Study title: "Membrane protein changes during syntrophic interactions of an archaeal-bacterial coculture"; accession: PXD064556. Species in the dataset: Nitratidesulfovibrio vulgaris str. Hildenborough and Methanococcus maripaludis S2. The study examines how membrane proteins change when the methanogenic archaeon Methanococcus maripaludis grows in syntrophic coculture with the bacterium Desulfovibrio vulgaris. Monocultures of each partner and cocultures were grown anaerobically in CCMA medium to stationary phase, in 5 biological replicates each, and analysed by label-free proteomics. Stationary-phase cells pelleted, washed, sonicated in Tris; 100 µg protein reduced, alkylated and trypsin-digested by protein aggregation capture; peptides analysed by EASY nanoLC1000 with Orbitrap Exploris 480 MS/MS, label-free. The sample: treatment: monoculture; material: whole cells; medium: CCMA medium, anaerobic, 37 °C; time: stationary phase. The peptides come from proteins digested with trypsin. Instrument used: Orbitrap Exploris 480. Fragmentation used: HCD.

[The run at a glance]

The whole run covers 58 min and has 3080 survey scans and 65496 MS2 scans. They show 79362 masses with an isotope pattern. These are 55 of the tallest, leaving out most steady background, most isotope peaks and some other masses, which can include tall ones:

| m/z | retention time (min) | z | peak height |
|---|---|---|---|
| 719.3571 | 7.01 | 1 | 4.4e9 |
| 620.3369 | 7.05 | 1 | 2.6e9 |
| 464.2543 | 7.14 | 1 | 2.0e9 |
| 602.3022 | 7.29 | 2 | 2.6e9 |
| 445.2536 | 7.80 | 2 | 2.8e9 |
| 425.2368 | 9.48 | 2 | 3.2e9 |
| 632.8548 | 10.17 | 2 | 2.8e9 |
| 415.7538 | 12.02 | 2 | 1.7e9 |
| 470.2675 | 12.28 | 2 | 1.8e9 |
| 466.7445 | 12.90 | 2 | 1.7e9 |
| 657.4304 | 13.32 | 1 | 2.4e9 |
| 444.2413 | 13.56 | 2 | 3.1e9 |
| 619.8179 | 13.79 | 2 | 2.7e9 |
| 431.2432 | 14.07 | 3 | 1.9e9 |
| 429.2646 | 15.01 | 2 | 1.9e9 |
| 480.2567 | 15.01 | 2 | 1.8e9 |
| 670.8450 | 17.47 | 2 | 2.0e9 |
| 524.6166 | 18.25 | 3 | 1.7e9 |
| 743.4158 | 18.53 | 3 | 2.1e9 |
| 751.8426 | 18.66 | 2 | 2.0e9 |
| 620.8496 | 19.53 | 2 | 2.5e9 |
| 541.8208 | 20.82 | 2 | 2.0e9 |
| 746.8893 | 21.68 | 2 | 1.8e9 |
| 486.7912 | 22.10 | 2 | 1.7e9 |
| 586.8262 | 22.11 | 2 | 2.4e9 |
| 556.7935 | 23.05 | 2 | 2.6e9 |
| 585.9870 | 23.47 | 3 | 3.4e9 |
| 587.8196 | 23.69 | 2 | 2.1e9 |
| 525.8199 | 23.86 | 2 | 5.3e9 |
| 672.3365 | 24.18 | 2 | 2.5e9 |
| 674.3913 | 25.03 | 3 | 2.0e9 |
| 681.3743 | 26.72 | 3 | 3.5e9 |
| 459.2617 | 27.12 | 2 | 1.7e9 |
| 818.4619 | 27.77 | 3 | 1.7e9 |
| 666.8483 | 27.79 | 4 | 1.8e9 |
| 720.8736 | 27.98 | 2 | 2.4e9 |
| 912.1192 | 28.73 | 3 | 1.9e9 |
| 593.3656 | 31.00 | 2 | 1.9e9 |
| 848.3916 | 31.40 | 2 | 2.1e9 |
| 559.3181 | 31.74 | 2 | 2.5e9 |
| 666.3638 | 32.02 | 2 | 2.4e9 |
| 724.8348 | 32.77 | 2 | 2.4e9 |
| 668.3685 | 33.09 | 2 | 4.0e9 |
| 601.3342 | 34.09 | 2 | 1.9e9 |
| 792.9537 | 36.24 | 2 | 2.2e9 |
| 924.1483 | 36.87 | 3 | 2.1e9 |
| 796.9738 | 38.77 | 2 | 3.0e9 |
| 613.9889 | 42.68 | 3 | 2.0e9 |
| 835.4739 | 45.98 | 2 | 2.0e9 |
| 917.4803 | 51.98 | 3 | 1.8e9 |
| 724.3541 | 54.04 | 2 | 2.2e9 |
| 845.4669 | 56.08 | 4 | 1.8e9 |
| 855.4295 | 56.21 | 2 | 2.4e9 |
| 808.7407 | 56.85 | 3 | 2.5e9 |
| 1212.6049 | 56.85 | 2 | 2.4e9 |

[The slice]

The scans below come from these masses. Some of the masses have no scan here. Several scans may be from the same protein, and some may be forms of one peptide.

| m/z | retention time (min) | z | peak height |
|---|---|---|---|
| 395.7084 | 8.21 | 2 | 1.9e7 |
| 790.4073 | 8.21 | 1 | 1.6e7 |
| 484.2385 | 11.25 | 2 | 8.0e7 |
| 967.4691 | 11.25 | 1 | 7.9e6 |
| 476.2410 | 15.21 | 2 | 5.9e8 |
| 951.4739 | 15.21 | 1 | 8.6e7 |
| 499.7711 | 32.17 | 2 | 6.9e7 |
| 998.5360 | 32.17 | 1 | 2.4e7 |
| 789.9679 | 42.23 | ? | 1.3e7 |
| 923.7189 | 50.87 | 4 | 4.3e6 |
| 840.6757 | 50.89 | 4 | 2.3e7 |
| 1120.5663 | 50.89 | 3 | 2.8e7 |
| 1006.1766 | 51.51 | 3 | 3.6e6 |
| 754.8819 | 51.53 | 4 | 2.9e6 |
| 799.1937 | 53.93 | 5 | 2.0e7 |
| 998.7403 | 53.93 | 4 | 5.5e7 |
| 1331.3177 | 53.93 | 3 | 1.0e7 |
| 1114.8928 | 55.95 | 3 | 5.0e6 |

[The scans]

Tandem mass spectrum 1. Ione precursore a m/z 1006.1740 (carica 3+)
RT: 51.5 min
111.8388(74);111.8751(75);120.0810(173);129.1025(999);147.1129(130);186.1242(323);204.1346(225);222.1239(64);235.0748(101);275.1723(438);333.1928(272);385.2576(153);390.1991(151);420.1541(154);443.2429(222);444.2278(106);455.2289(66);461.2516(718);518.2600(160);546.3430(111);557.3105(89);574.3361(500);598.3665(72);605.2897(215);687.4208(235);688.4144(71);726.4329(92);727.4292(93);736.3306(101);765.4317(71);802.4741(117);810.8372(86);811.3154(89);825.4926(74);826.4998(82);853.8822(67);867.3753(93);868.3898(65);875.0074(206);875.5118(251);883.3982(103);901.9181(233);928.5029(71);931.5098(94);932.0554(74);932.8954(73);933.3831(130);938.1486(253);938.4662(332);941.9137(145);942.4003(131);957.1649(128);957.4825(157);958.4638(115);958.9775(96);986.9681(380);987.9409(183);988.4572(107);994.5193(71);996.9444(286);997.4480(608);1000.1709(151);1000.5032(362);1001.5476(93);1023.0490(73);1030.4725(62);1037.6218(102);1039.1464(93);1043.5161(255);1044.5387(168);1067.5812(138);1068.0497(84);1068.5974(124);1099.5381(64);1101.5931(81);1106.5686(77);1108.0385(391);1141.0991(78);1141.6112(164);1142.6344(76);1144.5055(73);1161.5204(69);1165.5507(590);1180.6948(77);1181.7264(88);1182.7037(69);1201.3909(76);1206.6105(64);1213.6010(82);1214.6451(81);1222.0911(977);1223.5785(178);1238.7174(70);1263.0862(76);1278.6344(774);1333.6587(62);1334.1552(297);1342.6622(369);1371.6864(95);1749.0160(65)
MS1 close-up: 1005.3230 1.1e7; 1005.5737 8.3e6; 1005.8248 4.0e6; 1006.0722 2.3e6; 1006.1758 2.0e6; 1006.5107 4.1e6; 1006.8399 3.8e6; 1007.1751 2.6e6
Annotated peaks: 147.1129 = y1 | 204.1346 = y2 | 275.1723 = y3 | 390.1991 = y4 | 518.2600 = y6 | 605.2897 = y7 | 736.3306 = y8 | 883.3982 = y9 | 1030.4725 = y10 | 1161.5204 = y11 | 901.9181 = y17²⁺ | 958.4638 = y18²⁺ | 986.9681 = y19²⁺ | 1043.5161 = y20²⁺ | 1108.0385 = y21²⁺ | 1165.5507 = y22²⁺ | 1222.0911 = y23²⁺ | 1342.6622 = y25²⁺ | 333.1928 = b3 | 461.2516 = b4 | 574.3361 = b5 | 687.4208 = b6 | 1101.5931 = b10 | 928.5029 = b17²⁺ | 1141.0991 = b20²⁺ | 1206.6105 = b21²⁺ | 1278.6344 = b23²⁺ | 1371.6864 = b25²⁺ | 129.1025 = y1-H2O | 186.1242 = y2-H2O | 1333.6587 = y25-H2O²⁺ | 1334.1552 = y25-NH3²⁺ | 443.2429 = b4-H2O | 444.2278 = b4-NH3 | 222.1239 = b4-H2O²⁺ | 557.3105 = b5-NH3 | 546.3430 = a5 | 1000.1709 = precursor-H2O³⁺ | 1000.5032 = precursor-NH3³⁺ | 120.0810 = F immonium
Best candidate: FGKQILDELGIGGERLEMFFMSGADAGK (prob. 99%)
Protein: F420-non-reducing hydrogenase vhu iron-sulfur subunit D (vhuD, Q6LWL3)

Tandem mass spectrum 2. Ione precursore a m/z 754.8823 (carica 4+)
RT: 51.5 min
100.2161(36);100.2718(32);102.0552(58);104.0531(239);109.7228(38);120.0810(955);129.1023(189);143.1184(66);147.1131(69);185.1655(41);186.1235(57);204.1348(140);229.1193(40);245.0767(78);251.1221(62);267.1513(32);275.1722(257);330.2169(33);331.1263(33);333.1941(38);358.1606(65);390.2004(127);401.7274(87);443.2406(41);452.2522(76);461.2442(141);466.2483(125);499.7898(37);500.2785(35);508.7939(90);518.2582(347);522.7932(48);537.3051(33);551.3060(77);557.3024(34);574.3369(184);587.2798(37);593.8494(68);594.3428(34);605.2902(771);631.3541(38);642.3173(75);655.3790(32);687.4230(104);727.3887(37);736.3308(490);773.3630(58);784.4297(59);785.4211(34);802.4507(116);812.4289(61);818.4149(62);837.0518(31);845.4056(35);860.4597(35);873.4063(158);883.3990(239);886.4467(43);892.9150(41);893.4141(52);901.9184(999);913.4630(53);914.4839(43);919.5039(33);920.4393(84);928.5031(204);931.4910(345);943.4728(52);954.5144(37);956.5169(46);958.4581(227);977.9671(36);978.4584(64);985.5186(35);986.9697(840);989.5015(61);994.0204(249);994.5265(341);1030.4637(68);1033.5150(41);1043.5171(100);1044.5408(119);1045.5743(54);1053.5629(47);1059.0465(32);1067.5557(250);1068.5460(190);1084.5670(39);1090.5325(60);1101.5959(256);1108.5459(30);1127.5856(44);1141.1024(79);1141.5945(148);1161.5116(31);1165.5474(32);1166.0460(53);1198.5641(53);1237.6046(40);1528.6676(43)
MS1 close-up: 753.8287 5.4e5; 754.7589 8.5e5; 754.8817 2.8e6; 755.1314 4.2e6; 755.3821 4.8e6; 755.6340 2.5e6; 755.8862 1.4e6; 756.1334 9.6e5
Same neutral mass as scan 1, at another charge and at about the same time. The peaks in common include scan 1's y9, y10, y11, y17²⁺, y18²⁺, y19²⁺, y20²⁺ and y22²⁺.
Annotated peaks: 147.1131 = y1 | 204.1348 = y2 | 275.1722 = y3 | 390.2004 = y4 | 518.2582 = y6 | 605.2902 = y7 | 736.3308 = y8 | 883.3990 = y9 | 1030.4637 = y10 | 1161.5116 = y11 | 873.4063 = y16²⁺ | 901.9184 = y17²⁺ | 958.4581 = y18²⁺ | 986.9697 = y19²⁺ | 1043.5171 = y20²⁺ | 1165.5474 = y22²⁺ | 333.1941 = b3 | 574.3369 = b5 | 687.4230 = b6 | 802.4507 = b7 | 401.7274 = b7²⁺ | 931.4910 = b8 | 466.2483 = b8²⁺ | 522.7932 = b9²⁺ | 1101.5959 = b10 | 551.3060 = b10²⁺ | 928.5031 = b17²⁺ | 994.0204 = b18²⁺ | 1067.5557 = b19²⁺ | 129.1023 = y1-H2O | 186.1235 = y2-H2O | 251.1221 = y6-NH3²⁺ | 587.2798 = y7-H2O | 892.9150 = y17-H2O²⁺ | 977.9671 = y19-H2O²⁺ | 978.4584 = y19-NH3²⁺ | 443.2406 = b4-H2O | 785.4211 = b7-NH3 | 1084.5670 = b10-NH3 | 919.5039 = b17-H2O²⁺ | 985.5186 = b18-NH3²⁺ | 1059.0465 = b19-NH3²⁺ | 229.1193 = int(LD) | 245.0767 = int(DE) | 331.1263 = int(SGAD) | 358.1606 = int(LDE) | 102.0552 = E immonium | 104.0531 = M immonium | 120.0810 = F immonium | 893.4141 = y17-H2O²⁺+i | 994.5265 = b18²⁺+i | 1166.0460 = y22²⁺+i
Best candidate: FGKQILDELGIGGERLEMFFMSGADAGK (prob. 99%)
Protein: F420-non-reducing hydrogenase vhu iron-sulfur subunit D (vhuD, Q6LWL3)

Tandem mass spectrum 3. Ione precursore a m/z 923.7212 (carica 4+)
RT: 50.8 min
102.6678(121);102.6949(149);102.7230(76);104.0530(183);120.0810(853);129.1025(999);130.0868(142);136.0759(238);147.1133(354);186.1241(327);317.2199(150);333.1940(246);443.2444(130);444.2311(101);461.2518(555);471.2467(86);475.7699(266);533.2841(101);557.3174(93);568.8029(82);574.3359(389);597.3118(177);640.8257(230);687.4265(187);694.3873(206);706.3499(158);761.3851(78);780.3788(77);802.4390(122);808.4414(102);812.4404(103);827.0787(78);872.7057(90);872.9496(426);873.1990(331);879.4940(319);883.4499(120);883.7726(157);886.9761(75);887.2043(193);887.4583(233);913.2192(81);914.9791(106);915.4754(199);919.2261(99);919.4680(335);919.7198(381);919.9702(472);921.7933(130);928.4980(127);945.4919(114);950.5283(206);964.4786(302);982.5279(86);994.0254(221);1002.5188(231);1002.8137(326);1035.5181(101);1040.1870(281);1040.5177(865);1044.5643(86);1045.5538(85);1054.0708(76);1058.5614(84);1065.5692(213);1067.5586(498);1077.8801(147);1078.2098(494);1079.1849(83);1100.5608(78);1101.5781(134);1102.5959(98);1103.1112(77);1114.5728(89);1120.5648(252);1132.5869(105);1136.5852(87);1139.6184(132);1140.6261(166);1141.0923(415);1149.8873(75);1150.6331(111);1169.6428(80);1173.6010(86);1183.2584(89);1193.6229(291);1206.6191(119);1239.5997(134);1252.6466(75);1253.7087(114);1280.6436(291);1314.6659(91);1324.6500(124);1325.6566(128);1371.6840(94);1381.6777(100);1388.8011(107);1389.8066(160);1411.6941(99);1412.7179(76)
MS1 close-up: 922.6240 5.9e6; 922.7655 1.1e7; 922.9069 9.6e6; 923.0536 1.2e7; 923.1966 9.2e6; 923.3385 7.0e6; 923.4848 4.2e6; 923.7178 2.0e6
Compared with scan 1, this peptide measures about 675.36 Da heavier. Recurring here: that scan's b4, b5, b6, b17²⁺, b20²⁺, b21²⁺, b25²⁺ and y1. Moved by the same mass: that scan's y2 to 879.4940 (y8 here), y3 to 950.5283 (y9 here), y4 to 1065.5692 (y10 here), y6 to 1193.6229 (y12 here), y7 to 1280.6436 (y13 here).
Annotated peaks: 147.1133 = y1 | 317.2199 = y3 | 694.3873 = y6 | 879.4940 = y8 | 950.5283 = y9 | 475.7699 = y9²⁺ | 1065.5692 = y10 | 533.2841 = y10²⁺ | 1136.5852 = y11 | 568.8029 = y11²⁺ | 1193.6229 = y12 | 597.3118 = y12²⁺ | 1280.6436 = y13 | 640.8257 = y13²⁺ | 1411.6941 = y14 | 706.3499 = y14²⁺ | 1239.5997 = y23²⁺ | 1324.6500 = y25²⁺ | 883.4499 = y25³⁺ | 1040.1870 = y29³⁺ | 1077.8801 = y30³⁺ | 1120.5648 = y31³⁺ | 333.1940 = b3 | 461.2518 = b4 | 574.3359 = b5 | 687.4265 = b6 | 802.4390 = b7 | 1044.5643 = b9 | 928.4980 = b17²⁺ | 994.0254 = b18²⁺ | 1067.5586 = b19²⁺ | 1141.0923 = b20²⁺ | 1206.6191 = b21²⁺ | 1371.6840 = b25²⁺ | 129.1025 = y1-H2O | 130.0868 = y1-NH3 | 443.2444 = b4-H2O | 444.2311 = b4-NH3 | 557.3174 = b5-NH3 | 1253.7087 = b12-H2O | 1058.5614 = b19-H2O²⁺ | 1132.5869 = b20-NH3²⁺ | 919.2261 = precursor-H2O⁴⁺ | 919.4680 = precursor-NH3⁴⁺ | 186.1241 = int(GK) | 471.2467 = int(ILDE) | 104.0530 = M immonium | 120.0810 = F immonium | 919.7198 = precursor-NH3⁴⁺+i | 919.9702 = precursor-NH3⁴⁺+2i | 1040.5177 = y29³⁺+i | 1078.2098 = y30³⁺+i
Best candidate: FGKQILDELGIGGERLEMFFMSGADAGKFTEAVK (prob. 99%)
Protein: F420-non-reducing hydrogenase vhu iron-sulfur subunit D (vhuD, Q6LWL3)

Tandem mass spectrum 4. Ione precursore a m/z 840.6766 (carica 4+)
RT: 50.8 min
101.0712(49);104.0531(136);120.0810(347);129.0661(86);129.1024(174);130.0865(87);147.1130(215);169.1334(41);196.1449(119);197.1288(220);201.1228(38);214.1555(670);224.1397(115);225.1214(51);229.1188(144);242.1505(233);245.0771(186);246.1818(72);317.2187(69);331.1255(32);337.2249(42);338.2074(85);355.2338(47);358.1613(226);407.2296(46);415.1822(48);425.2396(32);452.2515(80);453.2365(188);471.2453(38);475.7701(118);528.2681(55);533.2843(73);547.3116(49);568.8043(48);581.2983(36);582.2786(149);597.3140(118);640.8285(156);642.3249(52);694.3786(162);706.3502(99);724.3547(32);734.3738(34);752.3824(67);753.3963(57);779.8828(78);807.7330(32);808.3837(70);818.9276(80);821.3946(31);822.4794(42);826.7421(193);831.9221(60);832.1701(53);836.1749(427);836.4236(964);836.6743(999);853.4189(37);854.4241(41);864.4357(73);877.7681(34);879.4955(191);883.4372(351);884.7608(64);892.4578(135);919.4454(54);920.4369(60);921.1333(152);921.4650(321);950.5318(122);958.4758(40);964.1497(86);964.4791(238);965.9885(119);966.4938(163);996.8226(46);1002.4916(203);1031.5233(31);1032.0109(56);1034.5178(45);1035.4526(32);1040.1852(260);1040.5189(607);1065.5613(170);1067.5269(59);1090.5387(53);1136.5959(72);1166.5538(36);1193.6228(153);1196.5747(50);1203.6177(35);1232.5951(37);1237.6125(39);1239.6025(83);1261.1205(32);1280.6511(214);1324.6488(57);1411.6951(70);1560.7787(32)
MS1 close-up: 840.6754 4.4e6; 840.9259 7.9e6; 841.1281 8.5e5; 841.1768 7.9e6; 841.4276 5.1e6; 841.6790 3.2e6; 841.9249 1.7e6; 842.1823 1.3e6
Compared with scan 3, the neutral mass is about 332.18 Da lighter. Shared peaks include that scan's y13, y13²⁺, y14, y14²⁺, y23²⁺, y25²⁺, y25³⁺ and y29³⁺. Shifted by that mass, divided by the ion's charge: that scan's b5 to 242.1505 (b2 here), b21²⁺ to 1040.5189 (b18²⁺ here).
Annotated peaks: 147.1130 = y1 | 246.1818 = y2 | 317.2187 = y3 | 547.3116 = y5 | 694.3786 = y6 | 822.4794 = y7 | 879.4955 = y8 | 950.5318 = y9 | 475.7701 = y9²⁺ | 1065.5613 = y10 | 533.2843 = y10²⁺ | 1136.5959 = y11 | 568.8043 = y11²⁺ | 1193.6228 = y12 | 597.3140 = y12²⁺ | 1280.6511 = y13 | 640.8285 = y13²⁺ | 1411.6951 = y14 | 706.3502 = y14²⁺ | 779.8828 = y15²⁺ | 853.4189 = y16²⁺ | 807.7330 = y22³⁺ | 1239.6025 = y23²⁺ | 826.7421 = y23³⁺ | 864.4357 = y24³⁺ | 1324.6488 = y25²⁺ | 883.4372 = y25³⁺ | 921.1333 = y26³⁺ | 964.1497 = y27³⁺ | 1002.4916 = y28³⁺ | 1040.1852 = y29³⁺ | 242.1505 = b2 | 355.2338 = b3 | 1040.5189 = b18²⁺ | 129.1024 = y1-H2O | 130.0865 = y1-NH3 | 224.1397 = b2-H2O | 225.1214 = b2-NH3 | 337.2249 = b3-H2O | 338.2074 = b3-NH3 | 452.2515 = b4-H2O | 453.2365 = b4-NH3 | 581.2983 = b5-H2O | 582.2786 = b5-NH3 | 752.3824 = b7-NH3 | 753.3963 = b14-H2O²⁺ | 818.9276 = b15-H2O²⁺ | 892.4578 = b16-H2O²⁺ | 965.9885 = b17-H2O²⁺ | 966.4938 = b17-NH3²⁺ | 1031.5233 = b18-H2O²⁺ | 1032.0109 = b18-NH3²⁺ | 1196.5747 = b22-H2O²⁺ | 1232.5951 = b23-NH3²⁺ | 101.0712 = a1 | 214.1555 = a2 | 836.1749 = precursor-H2O⁴⁺ | 836.4236 = precursor-NH3⁴⁺ | 129.0661 = int(GA) | 201.1228 = int(LD-CO) | 229.1188 = int(LD) | 245.0771 = int(DE) | 331.1255 = int(SGAD) | 358.1613 = int(LDE) | 415.1822 = int(DELG) | 471.2453 = int(ILDE) | 104.0531 = M immonium | 120.0810 = F immonium | 836.6743 = precursor-NH3⁴⁺+i | 921.4650 = y26³⁺+i | 964.4791 = y27³⁺+i
Best candidate: QILDELGIGGERLEMFFMSGADAGKFTEAVK (prob. 99%)
Protein: F420-non-reducing hydrogenase vhu iron-sulfur subunit D (vhuD, Q6LWL3)

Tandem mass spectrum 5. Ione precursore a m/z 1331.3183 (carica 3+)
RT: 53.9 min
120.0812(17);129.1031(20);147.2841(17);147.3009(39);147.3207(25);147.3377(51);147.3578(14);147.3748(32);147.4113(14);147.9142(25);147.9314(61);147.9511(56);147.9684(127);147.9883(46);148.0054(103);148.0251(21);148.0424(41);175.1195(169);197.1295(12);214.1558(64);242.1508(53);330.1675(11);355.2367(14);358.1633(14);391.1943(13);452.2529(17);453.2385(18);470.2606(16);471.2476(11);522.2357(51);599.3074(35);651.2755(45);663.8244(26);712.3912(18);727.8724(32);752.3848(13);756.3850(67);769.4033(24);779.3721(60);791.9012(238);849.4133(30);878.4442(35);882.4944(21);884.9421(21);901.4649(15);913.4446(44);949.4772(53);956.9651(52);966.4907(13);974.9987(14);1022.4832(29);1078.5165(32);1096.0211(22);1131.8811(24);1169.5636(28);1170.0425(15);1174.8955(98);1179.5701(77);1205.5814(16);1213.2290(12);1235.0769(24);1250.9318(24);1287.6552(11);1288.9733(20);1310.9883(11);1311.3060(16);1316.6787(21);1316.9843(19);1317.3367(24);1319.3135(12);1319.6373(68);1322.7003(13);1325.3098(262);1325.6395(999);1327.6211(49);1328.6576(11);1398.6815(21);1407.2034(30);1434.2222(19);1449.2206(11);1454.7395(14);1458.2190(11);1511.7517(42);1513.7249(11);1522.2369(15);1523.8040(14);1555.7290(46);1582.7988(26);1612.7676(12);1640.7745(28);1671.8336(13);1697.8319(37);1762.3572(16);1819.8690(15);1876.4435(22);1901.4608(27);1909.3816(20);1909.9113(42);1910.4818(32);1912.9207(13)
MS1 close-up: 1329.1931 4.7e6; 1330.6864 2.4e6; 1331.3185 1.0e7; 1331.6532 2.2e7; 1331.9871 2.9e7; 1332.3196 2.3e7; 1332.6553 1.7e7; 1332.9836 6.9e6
Against scan 4, this peptide measures about 632.26 Da heavier. Recurring here: that scan's b2 and b3. Shifted by that mass: scan 4's y1 to 779.3721 (y6 here), y2 to 878.4442 (y7 here), y3 to 949.4772 (y8 here), y5 to 1179.5701 (y10 here), y7 to 1454.7395 (y12 here).
Annotated peaks: 175.1195 = y1 | 391.1943 = y3 | 522.2357 = y4 | 651.2755 = y5 | 779.3721 = y6 | 878.4442 = y7 | 949.4772 = y8 | 1078.5165 = y9 | 1179.5701 = y10 | 663.8244 = y11²⁺ | 1454.7395 = y12 | 727.8724 = y12²⁺ | 1511.7517 = y13 | 756.3850 = y13²⁺ | 1582.7988 = y14 | 791.9012 = y14²⁺ | 1697.8319 = y15 | 849.4133 = y15²⁺ | 884.9421 = y16²⁺ | 913.4446 = y17²⁺ | 1912.9207 = y18 | 956.9651 = y18²⁺ | 1022.4832 = y19²⁺ | 1096.0211 = y20²⁺ | 1169.5636 = y21²⁺ | 1235.0769 = y22²⁺ | 1555.7290 = y28²⁺ | 1640.7745 = y30²⁺ | 1250.9318 = y34³⁺ | 242.1508 = b2 | 355.2367 = b3 | 470.2606 = b4 | 599.3074 = b5 | 712.3912 = b6 | 769.4033 = b7 | 882.4944 = b8 | 1523.8040 = b14 | 901.4649 = b16²⁺ | 974.9987 = b17²⁺ | 1205.5814 = b22²⁺ | 1407.2034 = b26²⁺ | 1522.2369 = b28²⁺ | 452.2529 = b4-H2O | 453.2385 = b4-NH3 | 752.3848 = b7-NH3 | 966.4907 = b17-NH3²⁺ | 1398.6815 = b26-NH3²⁺ | 1449.2206 = b27-NH3²⁺ | 1513.7249 = b28-NH3²⁺ | 214.1558 = a2 | 1325.3098 = precursor-H2O³⁺ | 1325.6395 = precursor-NH3³⁺ | 358.1633 = int(LDE) | 471.2476 = int(ILDE) | 120.0812 = F immonium
Best candidate: QILDELGIGGERLEMFFMSGADAGKFTEAVKEMTDR (prob. 99%)
Protein: F420-non-reducing hydrogenase vhu iron-sulfur subunit D (vhuD, Q6LWL3)

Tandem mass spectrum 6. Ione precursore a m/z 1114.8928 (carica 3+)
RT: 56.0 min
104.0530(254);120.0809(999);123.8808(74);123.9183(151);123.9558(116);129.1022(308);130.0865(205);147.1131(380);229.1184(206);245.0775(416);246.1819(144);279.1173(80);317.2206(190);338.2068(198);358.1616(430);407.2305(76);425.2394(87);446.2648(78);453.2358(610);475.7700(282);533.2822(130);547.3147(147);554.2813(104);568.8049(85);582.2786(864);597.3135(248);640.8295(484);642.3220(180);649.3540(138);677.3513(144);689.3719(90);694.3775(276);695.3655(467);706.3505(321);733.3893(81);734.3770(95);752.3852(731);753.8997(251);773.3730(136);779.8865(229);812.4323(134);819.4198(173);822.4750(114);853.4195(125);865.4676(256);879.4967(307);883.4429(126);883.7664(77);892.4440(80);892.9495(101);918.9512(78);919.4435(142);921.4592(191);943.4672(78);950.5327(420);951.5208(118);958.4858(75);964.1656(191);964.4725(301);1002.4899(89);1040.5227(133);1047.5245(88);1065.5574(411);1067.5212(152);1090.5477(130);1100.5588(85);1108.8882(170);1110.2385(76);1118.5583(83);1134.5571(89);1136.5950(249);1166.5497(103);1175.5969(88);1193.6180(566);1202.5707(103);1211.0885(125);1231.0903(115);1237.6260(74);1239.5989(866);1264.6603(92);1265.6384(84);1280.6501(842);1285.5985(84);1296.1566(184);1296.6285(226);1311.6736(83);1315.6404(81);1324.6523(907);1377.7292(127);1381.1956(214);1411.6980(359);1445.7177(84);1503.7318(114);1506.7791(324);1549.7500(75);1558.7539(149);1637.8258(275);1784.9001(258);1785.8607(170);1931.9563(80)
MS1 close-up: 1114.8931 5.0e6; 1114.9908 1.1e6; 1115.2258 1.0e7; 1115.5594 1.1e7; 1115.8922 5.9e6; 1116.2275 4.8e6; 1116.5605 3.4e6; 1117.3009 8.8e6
Against scan 4, this peptide measures about 17.02 Da lighter. The peaks in common include scan 4's y13²⁺, y14, y14²⁺, y15²⁺, y16²⁺, y23²⁺, y25²⁺ and y28³⁺. Moved by the same mass: that scan's b3 to 338.2068.
Annotated peaks: 147.1131 = y1 | 246.1819 = y2 | 317.2206 = y3 | 446.2648 = y4 | 547.3147 = y5 | 694.3775 = y6 | 822.4750 = y7 | 879.4967 = y8 | 950.5327 = y9 | 475.7700 = y9²⁺ | 1065.5574 = y10 | 533.2822 = y10²⁺ | 1136.5950 = y11 | 568.8049 = y11²⁺ | 1193.6180 = y12 | 597.3135 = y12²⁺ | 1280.6501 = y13 | 640.8295 = y13²⁺ | 1411.6980 = y14 | 706.3505 = y14²⁺ | 1558.7539 = y15 | 779.8865 = y15²⁺ | 853.4195 = y16²⁺ | 918.9512 = y17²⁺ | 1211.0885 = y22²⁺ | 1239.5989 = y23²⁺ | 1296.1566 = y24²⁺ | 1324.6523 = y25²⁺ | 1381.1956 = y26²⁺ | 1445.7177 = y27²⁺ | 1002.4899 = y28³⁺ | 338.2068 = b3 | 453.2358 = b4 | 582.2786 = b5 | 695.3655 = b6 | 752.3852 = b7 | 865.4676 = b8 | 1264.6603 = b12 | 1377.7292 = b13 | 689.3719 = b13²⁺ | 1506.7791 = b14 | 753.8997 = b14²⁺ | 1637.8258 = b15 | 819.4198 = b15²⁺ | 1784.9001 = b16 | 892.9495 = b16²⁺ | 1931.9563 = b17 | 129.1022 = y1-H2O | 130.0865 = y1-NH3 | 1175.5969 = y12-H2O | 1202.5707 = y22-NH3²⁺ | 1231.0903 = y23-NH3²⁺ | 1315.6404 = y25-H2O²⁺ | 677.3513 = b6-H2O | 734.3770 = b7-H2O | 1090.5477 = b11-H2O | 425.2394 = a4 | 554.2813 = a5 | 1108.8882 = precursor-H2O³⁺ | 229.1184 = int(LD) | 245.0775 = int(DE) | 279.1173 = int(MF) | 358.1616 = int(LDE) | 104.0530 = M immonium | 120.0809 = F immonium
Best candidate: (-17.03)-QILDELGIGGERLEMFFMSGADAGKFTEAVK (prob. 99%)
Protein: F420-non-reducing hydrogenase vhu iron-sulfur subunit D (vhuD, Q6LWL3)

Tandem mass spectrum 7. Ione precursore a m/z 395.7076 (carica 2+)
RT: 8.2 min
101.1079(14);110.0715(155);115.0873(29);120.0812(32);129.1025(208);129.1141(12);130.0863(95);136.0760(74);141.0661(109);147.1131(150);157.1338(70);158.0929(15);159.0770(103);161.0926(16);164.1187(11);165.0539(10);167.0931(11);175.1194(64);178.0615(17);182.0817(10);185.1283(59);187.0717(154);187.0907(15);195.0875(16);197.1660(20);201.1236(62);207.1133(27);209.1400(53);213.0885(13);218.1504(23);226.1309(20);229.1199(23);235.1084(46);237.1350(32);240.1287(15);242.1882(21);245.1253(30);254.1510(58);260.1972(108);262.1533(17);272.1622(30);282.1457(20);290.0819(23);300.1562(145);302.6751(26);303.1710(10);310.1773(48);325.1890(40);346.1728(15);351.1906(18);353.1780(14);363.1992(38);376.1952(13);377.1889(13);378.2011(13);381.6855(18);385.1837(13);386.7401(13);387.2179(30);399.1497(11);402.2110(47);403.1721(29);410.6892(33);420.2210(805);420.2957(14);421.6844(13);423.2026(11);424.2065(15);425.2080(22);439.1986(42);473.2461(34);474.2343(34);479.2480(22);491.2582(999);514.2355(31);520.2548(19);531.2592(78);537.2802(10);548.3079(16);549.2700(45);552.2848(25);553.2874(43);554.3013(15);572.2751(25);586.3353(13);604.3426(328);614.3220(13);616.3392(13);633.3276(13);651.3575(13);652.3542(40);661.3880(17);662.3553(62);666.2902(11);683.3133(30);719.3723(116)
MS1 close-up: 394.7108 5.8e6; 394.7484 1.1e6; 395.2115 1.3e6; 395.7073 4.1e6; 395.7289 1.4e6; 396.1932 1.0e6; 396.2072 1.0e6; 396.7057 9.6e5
Annotated peaks: 175.1194 = y1 | 262.1533 = y2 | 363.1992 = y3 | 420.2210 = y4 | 491.2582 = y5 | 604.3426 = y6 | 302.6751 = y6²⁺ | 719.3723 = y7 | 187.0717 = b2 | 300.1562 = b3 | 158.0929 = y1-NH3 | 245.1253 = y2-NH3 | 346.1728 = y3-NH3 | 402.2110 = y4-H2O | 473.2461 = y5-H2O | 474.2343 = y5-NH3 | 586.3353 = y6-H2O | 282.1457 = b3-H2O | 159.0770 = a2 | 272.1622 = a3 | 157.1338 = int(LA-CO) | 185.1283 = int(LA) | 201.1236 = int(DL-CO) | 229.1199 = int(DL) | 129.1141 = R immonium
Best candidate: ADLAGTSR (prob. 99%)
Protein: F420-non-reducing hydrogenase vhu iron-sulfur subunit D (vhuD, Q6LWL3)

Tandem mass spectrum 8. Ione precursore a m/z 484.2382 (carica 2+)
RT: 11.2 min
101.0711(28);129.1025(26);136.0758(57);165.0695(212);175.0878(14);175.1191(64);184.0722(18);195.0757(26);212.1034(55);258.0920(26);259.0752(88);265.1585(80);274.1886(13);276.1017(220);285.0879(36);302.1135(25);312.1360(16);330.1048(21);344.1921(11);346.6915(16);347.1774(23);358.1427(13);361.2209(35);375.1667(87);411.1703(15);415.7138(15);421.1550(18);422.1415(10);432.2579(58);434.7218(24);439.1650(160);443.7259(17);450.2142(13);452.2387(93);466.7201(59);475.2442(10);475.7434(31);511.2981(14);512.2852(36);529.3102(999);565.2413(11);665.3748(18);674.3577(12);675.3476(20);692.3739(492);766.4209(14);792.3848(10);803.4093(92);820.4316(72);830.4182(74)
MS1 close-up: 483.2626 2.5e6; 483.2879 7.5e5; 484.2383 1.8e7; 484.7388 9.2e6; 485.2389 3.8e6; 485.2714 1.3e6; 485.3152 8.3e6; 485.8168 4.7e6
Annotated peaks: 175.1191 = y1 | 274.1886 = y2 | 361.2209 = y3 | 432.2579 = y4 | 529.3102 = y5 | 265.1585 = y5²⁺ | 692.3739 = y6 | 346.6915 = y6²⁺ | 820.4316 = y7 | 276.1017 = b2 | 439.1650 = b3 | 344.1921 = y3-NH3 | 511.2981 = y5-H2O | 512.2852 = y5-NH3 | 674.3577 = y6-H2O | 675.3476 = y6-NH3 | 803.4093 = y7-NH3 | 212.1034 = b2-CH4SO | 258.0920 = b2-H2O | 259.0752 = b2-NH3 | 375.1667 = b3-CH4SO | 421.1550 = b3-H2O | 422.1415 = b3-NH3 | 411.1703 = a3 | 452.2387 = precursor-CH4SO²⁺ | 101.0711 = Q immonium | 136.0758 = Y immonium
Best candidate: M(+15.99)QYPASVR (prob. 99%)
Protein: F420-non-reducing hydrogenase vhu iron-sulfur subunit D (vhuD, Q6LWL3)

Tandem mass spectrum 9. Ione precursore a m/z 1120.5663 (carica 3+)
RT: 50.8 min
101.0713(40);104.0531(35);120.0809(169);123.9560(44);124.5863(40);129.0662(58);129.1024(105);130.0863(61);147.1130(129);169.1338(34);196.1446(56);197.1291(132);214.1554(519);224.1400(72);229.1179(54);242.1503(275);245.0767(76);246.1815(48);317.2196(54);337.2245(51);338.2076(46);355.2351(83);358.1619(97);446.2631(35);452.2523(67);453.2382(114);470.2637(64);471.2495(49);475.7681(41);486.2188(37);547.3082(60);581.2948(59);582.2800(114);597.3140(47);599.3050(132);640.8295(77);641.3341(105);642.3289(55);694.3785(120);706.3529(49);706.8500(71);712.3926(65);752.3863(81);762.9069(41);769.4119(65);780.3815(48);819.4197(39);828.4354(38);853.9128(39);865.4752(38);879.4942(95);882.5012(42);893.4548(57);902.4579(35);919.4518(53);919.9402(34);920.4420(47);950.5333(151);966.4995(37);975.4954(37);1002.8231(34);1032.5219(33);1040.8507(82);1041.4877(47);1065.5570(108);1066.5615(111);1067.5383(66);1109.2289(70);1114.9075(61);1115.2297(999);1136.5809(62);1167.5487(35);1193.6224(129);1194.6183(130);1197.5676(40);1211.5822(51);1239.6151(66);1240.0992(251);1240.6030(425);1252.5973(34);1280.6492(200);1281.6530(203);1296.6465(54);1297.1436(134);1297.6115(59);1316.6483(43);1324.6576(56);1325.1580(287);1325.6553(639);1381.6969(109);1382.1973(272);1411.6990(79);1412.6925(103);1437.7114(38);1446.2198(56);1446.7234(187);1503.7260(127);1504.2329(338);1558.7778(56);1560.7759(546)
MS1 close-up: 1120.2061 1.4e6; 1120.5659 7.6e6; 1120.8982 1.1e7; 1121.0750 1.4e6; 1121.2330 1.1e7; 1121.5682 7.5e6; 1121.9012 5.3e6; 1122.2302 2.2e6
The same neutral mass as scan 4, at another charge and at about the same time. Shared peaks include scan 4's y12, y12²⁺, y13, y13²⁺, y14, y14²⁺, y23²⁺ and y25²⁺.
Annotated peaks: 147.1130 = y1 | 246.1815 = y2 | 317.2196 = y3 | 446.2631 = y4 | 547.3082 = y5 | 694.3785 = y6 | 879.4942 = y8 | 950.5333 = y9 | 475.7681 = y9²⁺ | 1065.5570 = y10 | 1193.6224 = y12 | 597.3140 = y12²⁺ | 1280.6492 = y13 | 640.8295 = y13²⁺ | 1411.6990 = y14 | 706.3529 = y14²⁺ | 1558.7778 = y15 | 1239.6151 = y23²⁺ | 1324.6576 = y25²⁺ | 242.1503 = b2 | 355.2351 = b3 | 470.2637 = b4 | 599.3050 = b5 | 712.3926 = b6 | 769.4119 = b7 | 882.5012 = b8 | 129.1024 = y1-H2O | 130.0863 = y1-NH3 | 224.1400 = b2-H2O | 337.2245 = b3-H2O | 338.2076 = b3-NH3 | 452.2523 = b4-H2O | 453.2382 = b4-NH3 | 581.2948 = b5-H2O | 582.2800 = b5-NH3 | 752.3863 = b7-NH3 | 865.4752 = b8-NH3 | 819.4197 = b15-NH3²⁺ | 966.4995 = b17-NH3²⁺ | 1325.1580 = b25-NH3²⁺ | 101.0713 = a1 | 214.1554 = a2 | 358.1619 = int(LDE) | 471.2495 = int(ILDE) | 104.0531 = M immonium | 120.0809 = F immonium | 641.3341 = y13²⁺+i | 706.8500 = y14²⁺+i | 1066.5615 = y10+i | 1194.6183 = y12+i | 1281.6530 = y13+i | 1325.6553 = b25-NH3²⁺+i | 1412.6925 = y14+i
Best candidate: QILDELGIGGERLEMFFMSGADAGKFTEAVK (prob. 99%)
Protein: F420-non-reducing hydrogenase vhu iron-sulfur subunit D (vhuD, Q6LWL3)

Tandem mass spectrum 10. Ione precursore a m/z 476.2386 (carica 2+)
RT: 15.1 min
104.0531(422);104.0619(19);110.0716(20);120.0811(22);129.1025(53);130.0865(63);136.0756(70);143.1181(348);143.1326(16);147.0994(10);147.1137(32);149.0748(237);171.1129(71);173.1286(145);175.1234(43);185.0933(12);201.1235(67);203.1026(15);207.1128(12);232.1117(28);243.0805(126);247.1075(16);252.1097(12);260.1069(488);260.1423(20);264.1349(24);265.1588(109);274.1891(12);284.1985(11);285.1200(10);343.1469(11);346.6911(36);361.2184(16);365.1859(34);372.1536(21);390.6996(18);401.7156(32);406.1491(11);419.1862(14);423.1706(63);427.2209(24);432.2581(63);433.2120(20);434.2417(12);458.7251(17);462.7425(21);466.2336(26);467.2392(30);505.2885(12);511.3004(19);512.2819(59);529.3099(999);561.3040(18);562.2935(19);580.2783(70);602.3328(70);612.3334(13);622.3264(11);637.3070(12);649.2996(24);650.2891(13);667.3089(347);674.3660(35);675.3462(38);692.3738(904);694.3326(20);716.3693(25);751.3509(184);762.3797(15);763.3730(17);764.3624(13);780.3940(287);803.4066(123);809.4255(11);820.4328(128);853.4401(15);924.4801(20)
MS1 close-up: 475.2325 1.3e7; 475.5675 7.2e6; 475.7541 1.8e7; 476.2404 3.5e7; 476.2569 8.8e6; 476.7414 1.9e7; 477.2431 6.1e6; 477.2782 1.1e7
Against scan 8, the neutral mass is about 16.00 Da lighter. Recurring here: scan 8's y2, y3, y4, y5, y5²⁺, y6, y6²⁺ and y7. Moved by the same mass: that scan's b2 to 260.1069, b3 to 423.1706.
Annotated peaks: 274.1891 = y2 | 361.2184 = y3 | 432.2581 = y4 | 529.3099 = y5 | 265.1588 = y5²⁺ | 692.3738 = y6 | 346.6911 = y6²⁺ | 820.4328 = y7 | 260.1069 = b2 | 423.1706 = b3 | 511.3004 = y5-H2O | 512.2819 = y5-NH3 | 674.3660 = y6-H2O | 675.3462 = y6-NH3 | 803.4066 = y7-NH3 | 401.7156 = y7-H2O²⁺ | 243.0805 = b2-NH3 | 232.1117 = a2 | 467.2392 = precursor-H2O²⁺ | 104.0531 = M immonium | 136.0756 = Y immonium
Best candidate: MQYPASVR (prob. 90%)
Protein: F420-non-reducing hydrogenase vhu iron-sulfur subunit D (vhuD, Q6LWL3)

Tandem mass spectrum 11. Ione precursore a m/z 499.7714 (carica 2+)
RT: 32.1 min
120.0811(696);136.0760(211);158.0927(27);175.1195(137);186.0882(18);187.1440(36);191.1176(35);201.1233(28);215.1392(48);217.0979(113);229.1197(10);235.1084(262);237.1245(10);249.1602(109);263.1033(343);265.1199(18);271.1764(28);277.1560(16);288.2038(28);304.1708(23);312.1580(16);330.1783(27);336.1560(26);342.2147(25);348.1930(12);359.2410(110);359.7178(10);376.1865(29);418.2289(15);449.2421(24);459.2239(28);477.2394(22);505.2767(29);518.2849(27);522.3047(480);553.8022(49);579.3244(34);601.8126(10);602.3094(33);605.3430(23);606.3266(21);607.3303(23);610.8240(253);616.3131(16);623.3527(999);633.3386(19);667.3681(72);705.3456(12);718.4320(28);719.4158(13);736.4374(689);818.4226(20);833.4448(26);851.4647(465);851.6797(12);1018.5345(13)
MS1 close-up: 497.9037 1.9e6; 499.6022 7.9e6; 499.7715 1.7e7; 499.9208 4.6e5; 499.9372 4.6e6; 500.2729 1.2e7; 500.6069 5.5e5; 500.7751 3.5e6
Annotated peaks: 175.1195 = y1 | 288.2038 = y2 | 359.2410 = y3 | 522.3047 = y4 | 623.3527 = y5 | 736.4374 = y6 | 851.4647 = y7 | 263.1033 = b2 | 376.1865 = b3 | 477.2394 = b4 | 158.0927 = y1-NH3 | 271.1764 = y2-NH3 | 342.2147 = y3-NH3 | 505.2767 = y4-NH3 | 605.3430 = y5-H2O | 606.3266 = y5-NH3 | 718.4320 = y6-H2O | 719.4158 = y6-NH3 | 359.7178 = y6-H2O²⁺ | 459.2239 = b4-H2O | 235.1084 = a2 | 348.1930 = a3 | 449.2421 = a4 | 187.1440 = int(IT-CO) | 201.1233 = int(DI-CO) | 215.1392 = int(IT) | 229.1197 = int(DI) | 237.1245 = int(TY-CO) | 265.1199 = int(TY) | 336.1560 = int(TYA) | 120.0811 = F immonium | 136.0760 = Y immonium
Best candidate: FDITYALR (prob. 99%)
Protein: F420-non-reducing hydrogenase vhu iron-sulfur subunit D (vhuD, Q6LWL3)

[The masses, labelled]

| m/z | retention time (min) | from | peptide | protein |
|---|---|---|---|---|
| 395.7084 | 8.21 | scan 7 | ADLAGTSR | vhuD |
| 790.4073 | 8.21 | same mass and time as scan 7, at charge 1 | ADLAGTSR | vhuD |
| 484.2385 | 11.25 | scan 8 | M(+15.99)QYPASVR | vhuD |
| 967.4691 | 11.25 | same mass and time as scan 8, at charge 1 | M(+15.99)QYPASVR | vhuD |
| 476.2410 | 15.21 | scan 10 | MQYPASVR | vhuD |
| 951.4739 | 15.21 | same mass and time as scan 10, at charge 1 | MQYPASVR | vhuD |
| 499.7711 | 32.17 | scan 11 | FDITYALR | vhuD |
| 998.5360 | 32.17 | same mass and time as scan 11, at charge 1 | FDITYALR | vhuD |
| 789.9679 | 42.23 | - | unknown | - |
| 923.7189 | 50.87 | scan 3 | FGKQILDELGIGGERLEMFFMSGADAGKFTEAVK | vhuD |
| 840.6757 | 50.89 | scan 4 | QILDELGIGGERLEMFFMSGADAGKFTEAVK | vhuD |
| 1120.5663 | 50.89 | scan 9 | QILDELGIGGERLEMFFMSGADAGKFTEAVK | vhuD |
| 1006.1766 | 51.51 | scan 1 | FGKQILDELGIGGERLEMFFMSGADAGK | vhuD |
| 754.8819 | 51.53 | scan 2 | FGKQILDELGIGGERLEMFFMSGADAGK | vhuD |
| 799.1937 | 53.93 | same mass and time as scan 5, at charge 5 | QILDELGIGGERLEMFFMSGADAGKFTEAVKEMTDR | vhuD |
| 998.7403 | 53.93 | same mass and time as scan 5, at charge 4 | QILDELGIGGERLEMFFMSGADAGKFTEAVKEMTDR | vhuD |
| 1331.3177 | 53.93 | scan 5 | QILDELGIGGERLEMFFMSGADAGKFTEAVKEMTDR | vhuD |
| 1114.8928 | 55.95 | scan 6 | (-17.03)-QILDELGIGGERLEMFFMSGADAGKFTEAVK | vhuD |

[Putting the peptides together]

- Scans 1, 2, 3, 4, 5, 6, 7, 8, 9, 10 and 11: 7 peptides of F420-non-reducing hydrogenase vhu iron-sulfur subunit D (vhuD, Q6LWL3). These scans cover residues 19-34, 44-51 and 85-123 of its 134 residues.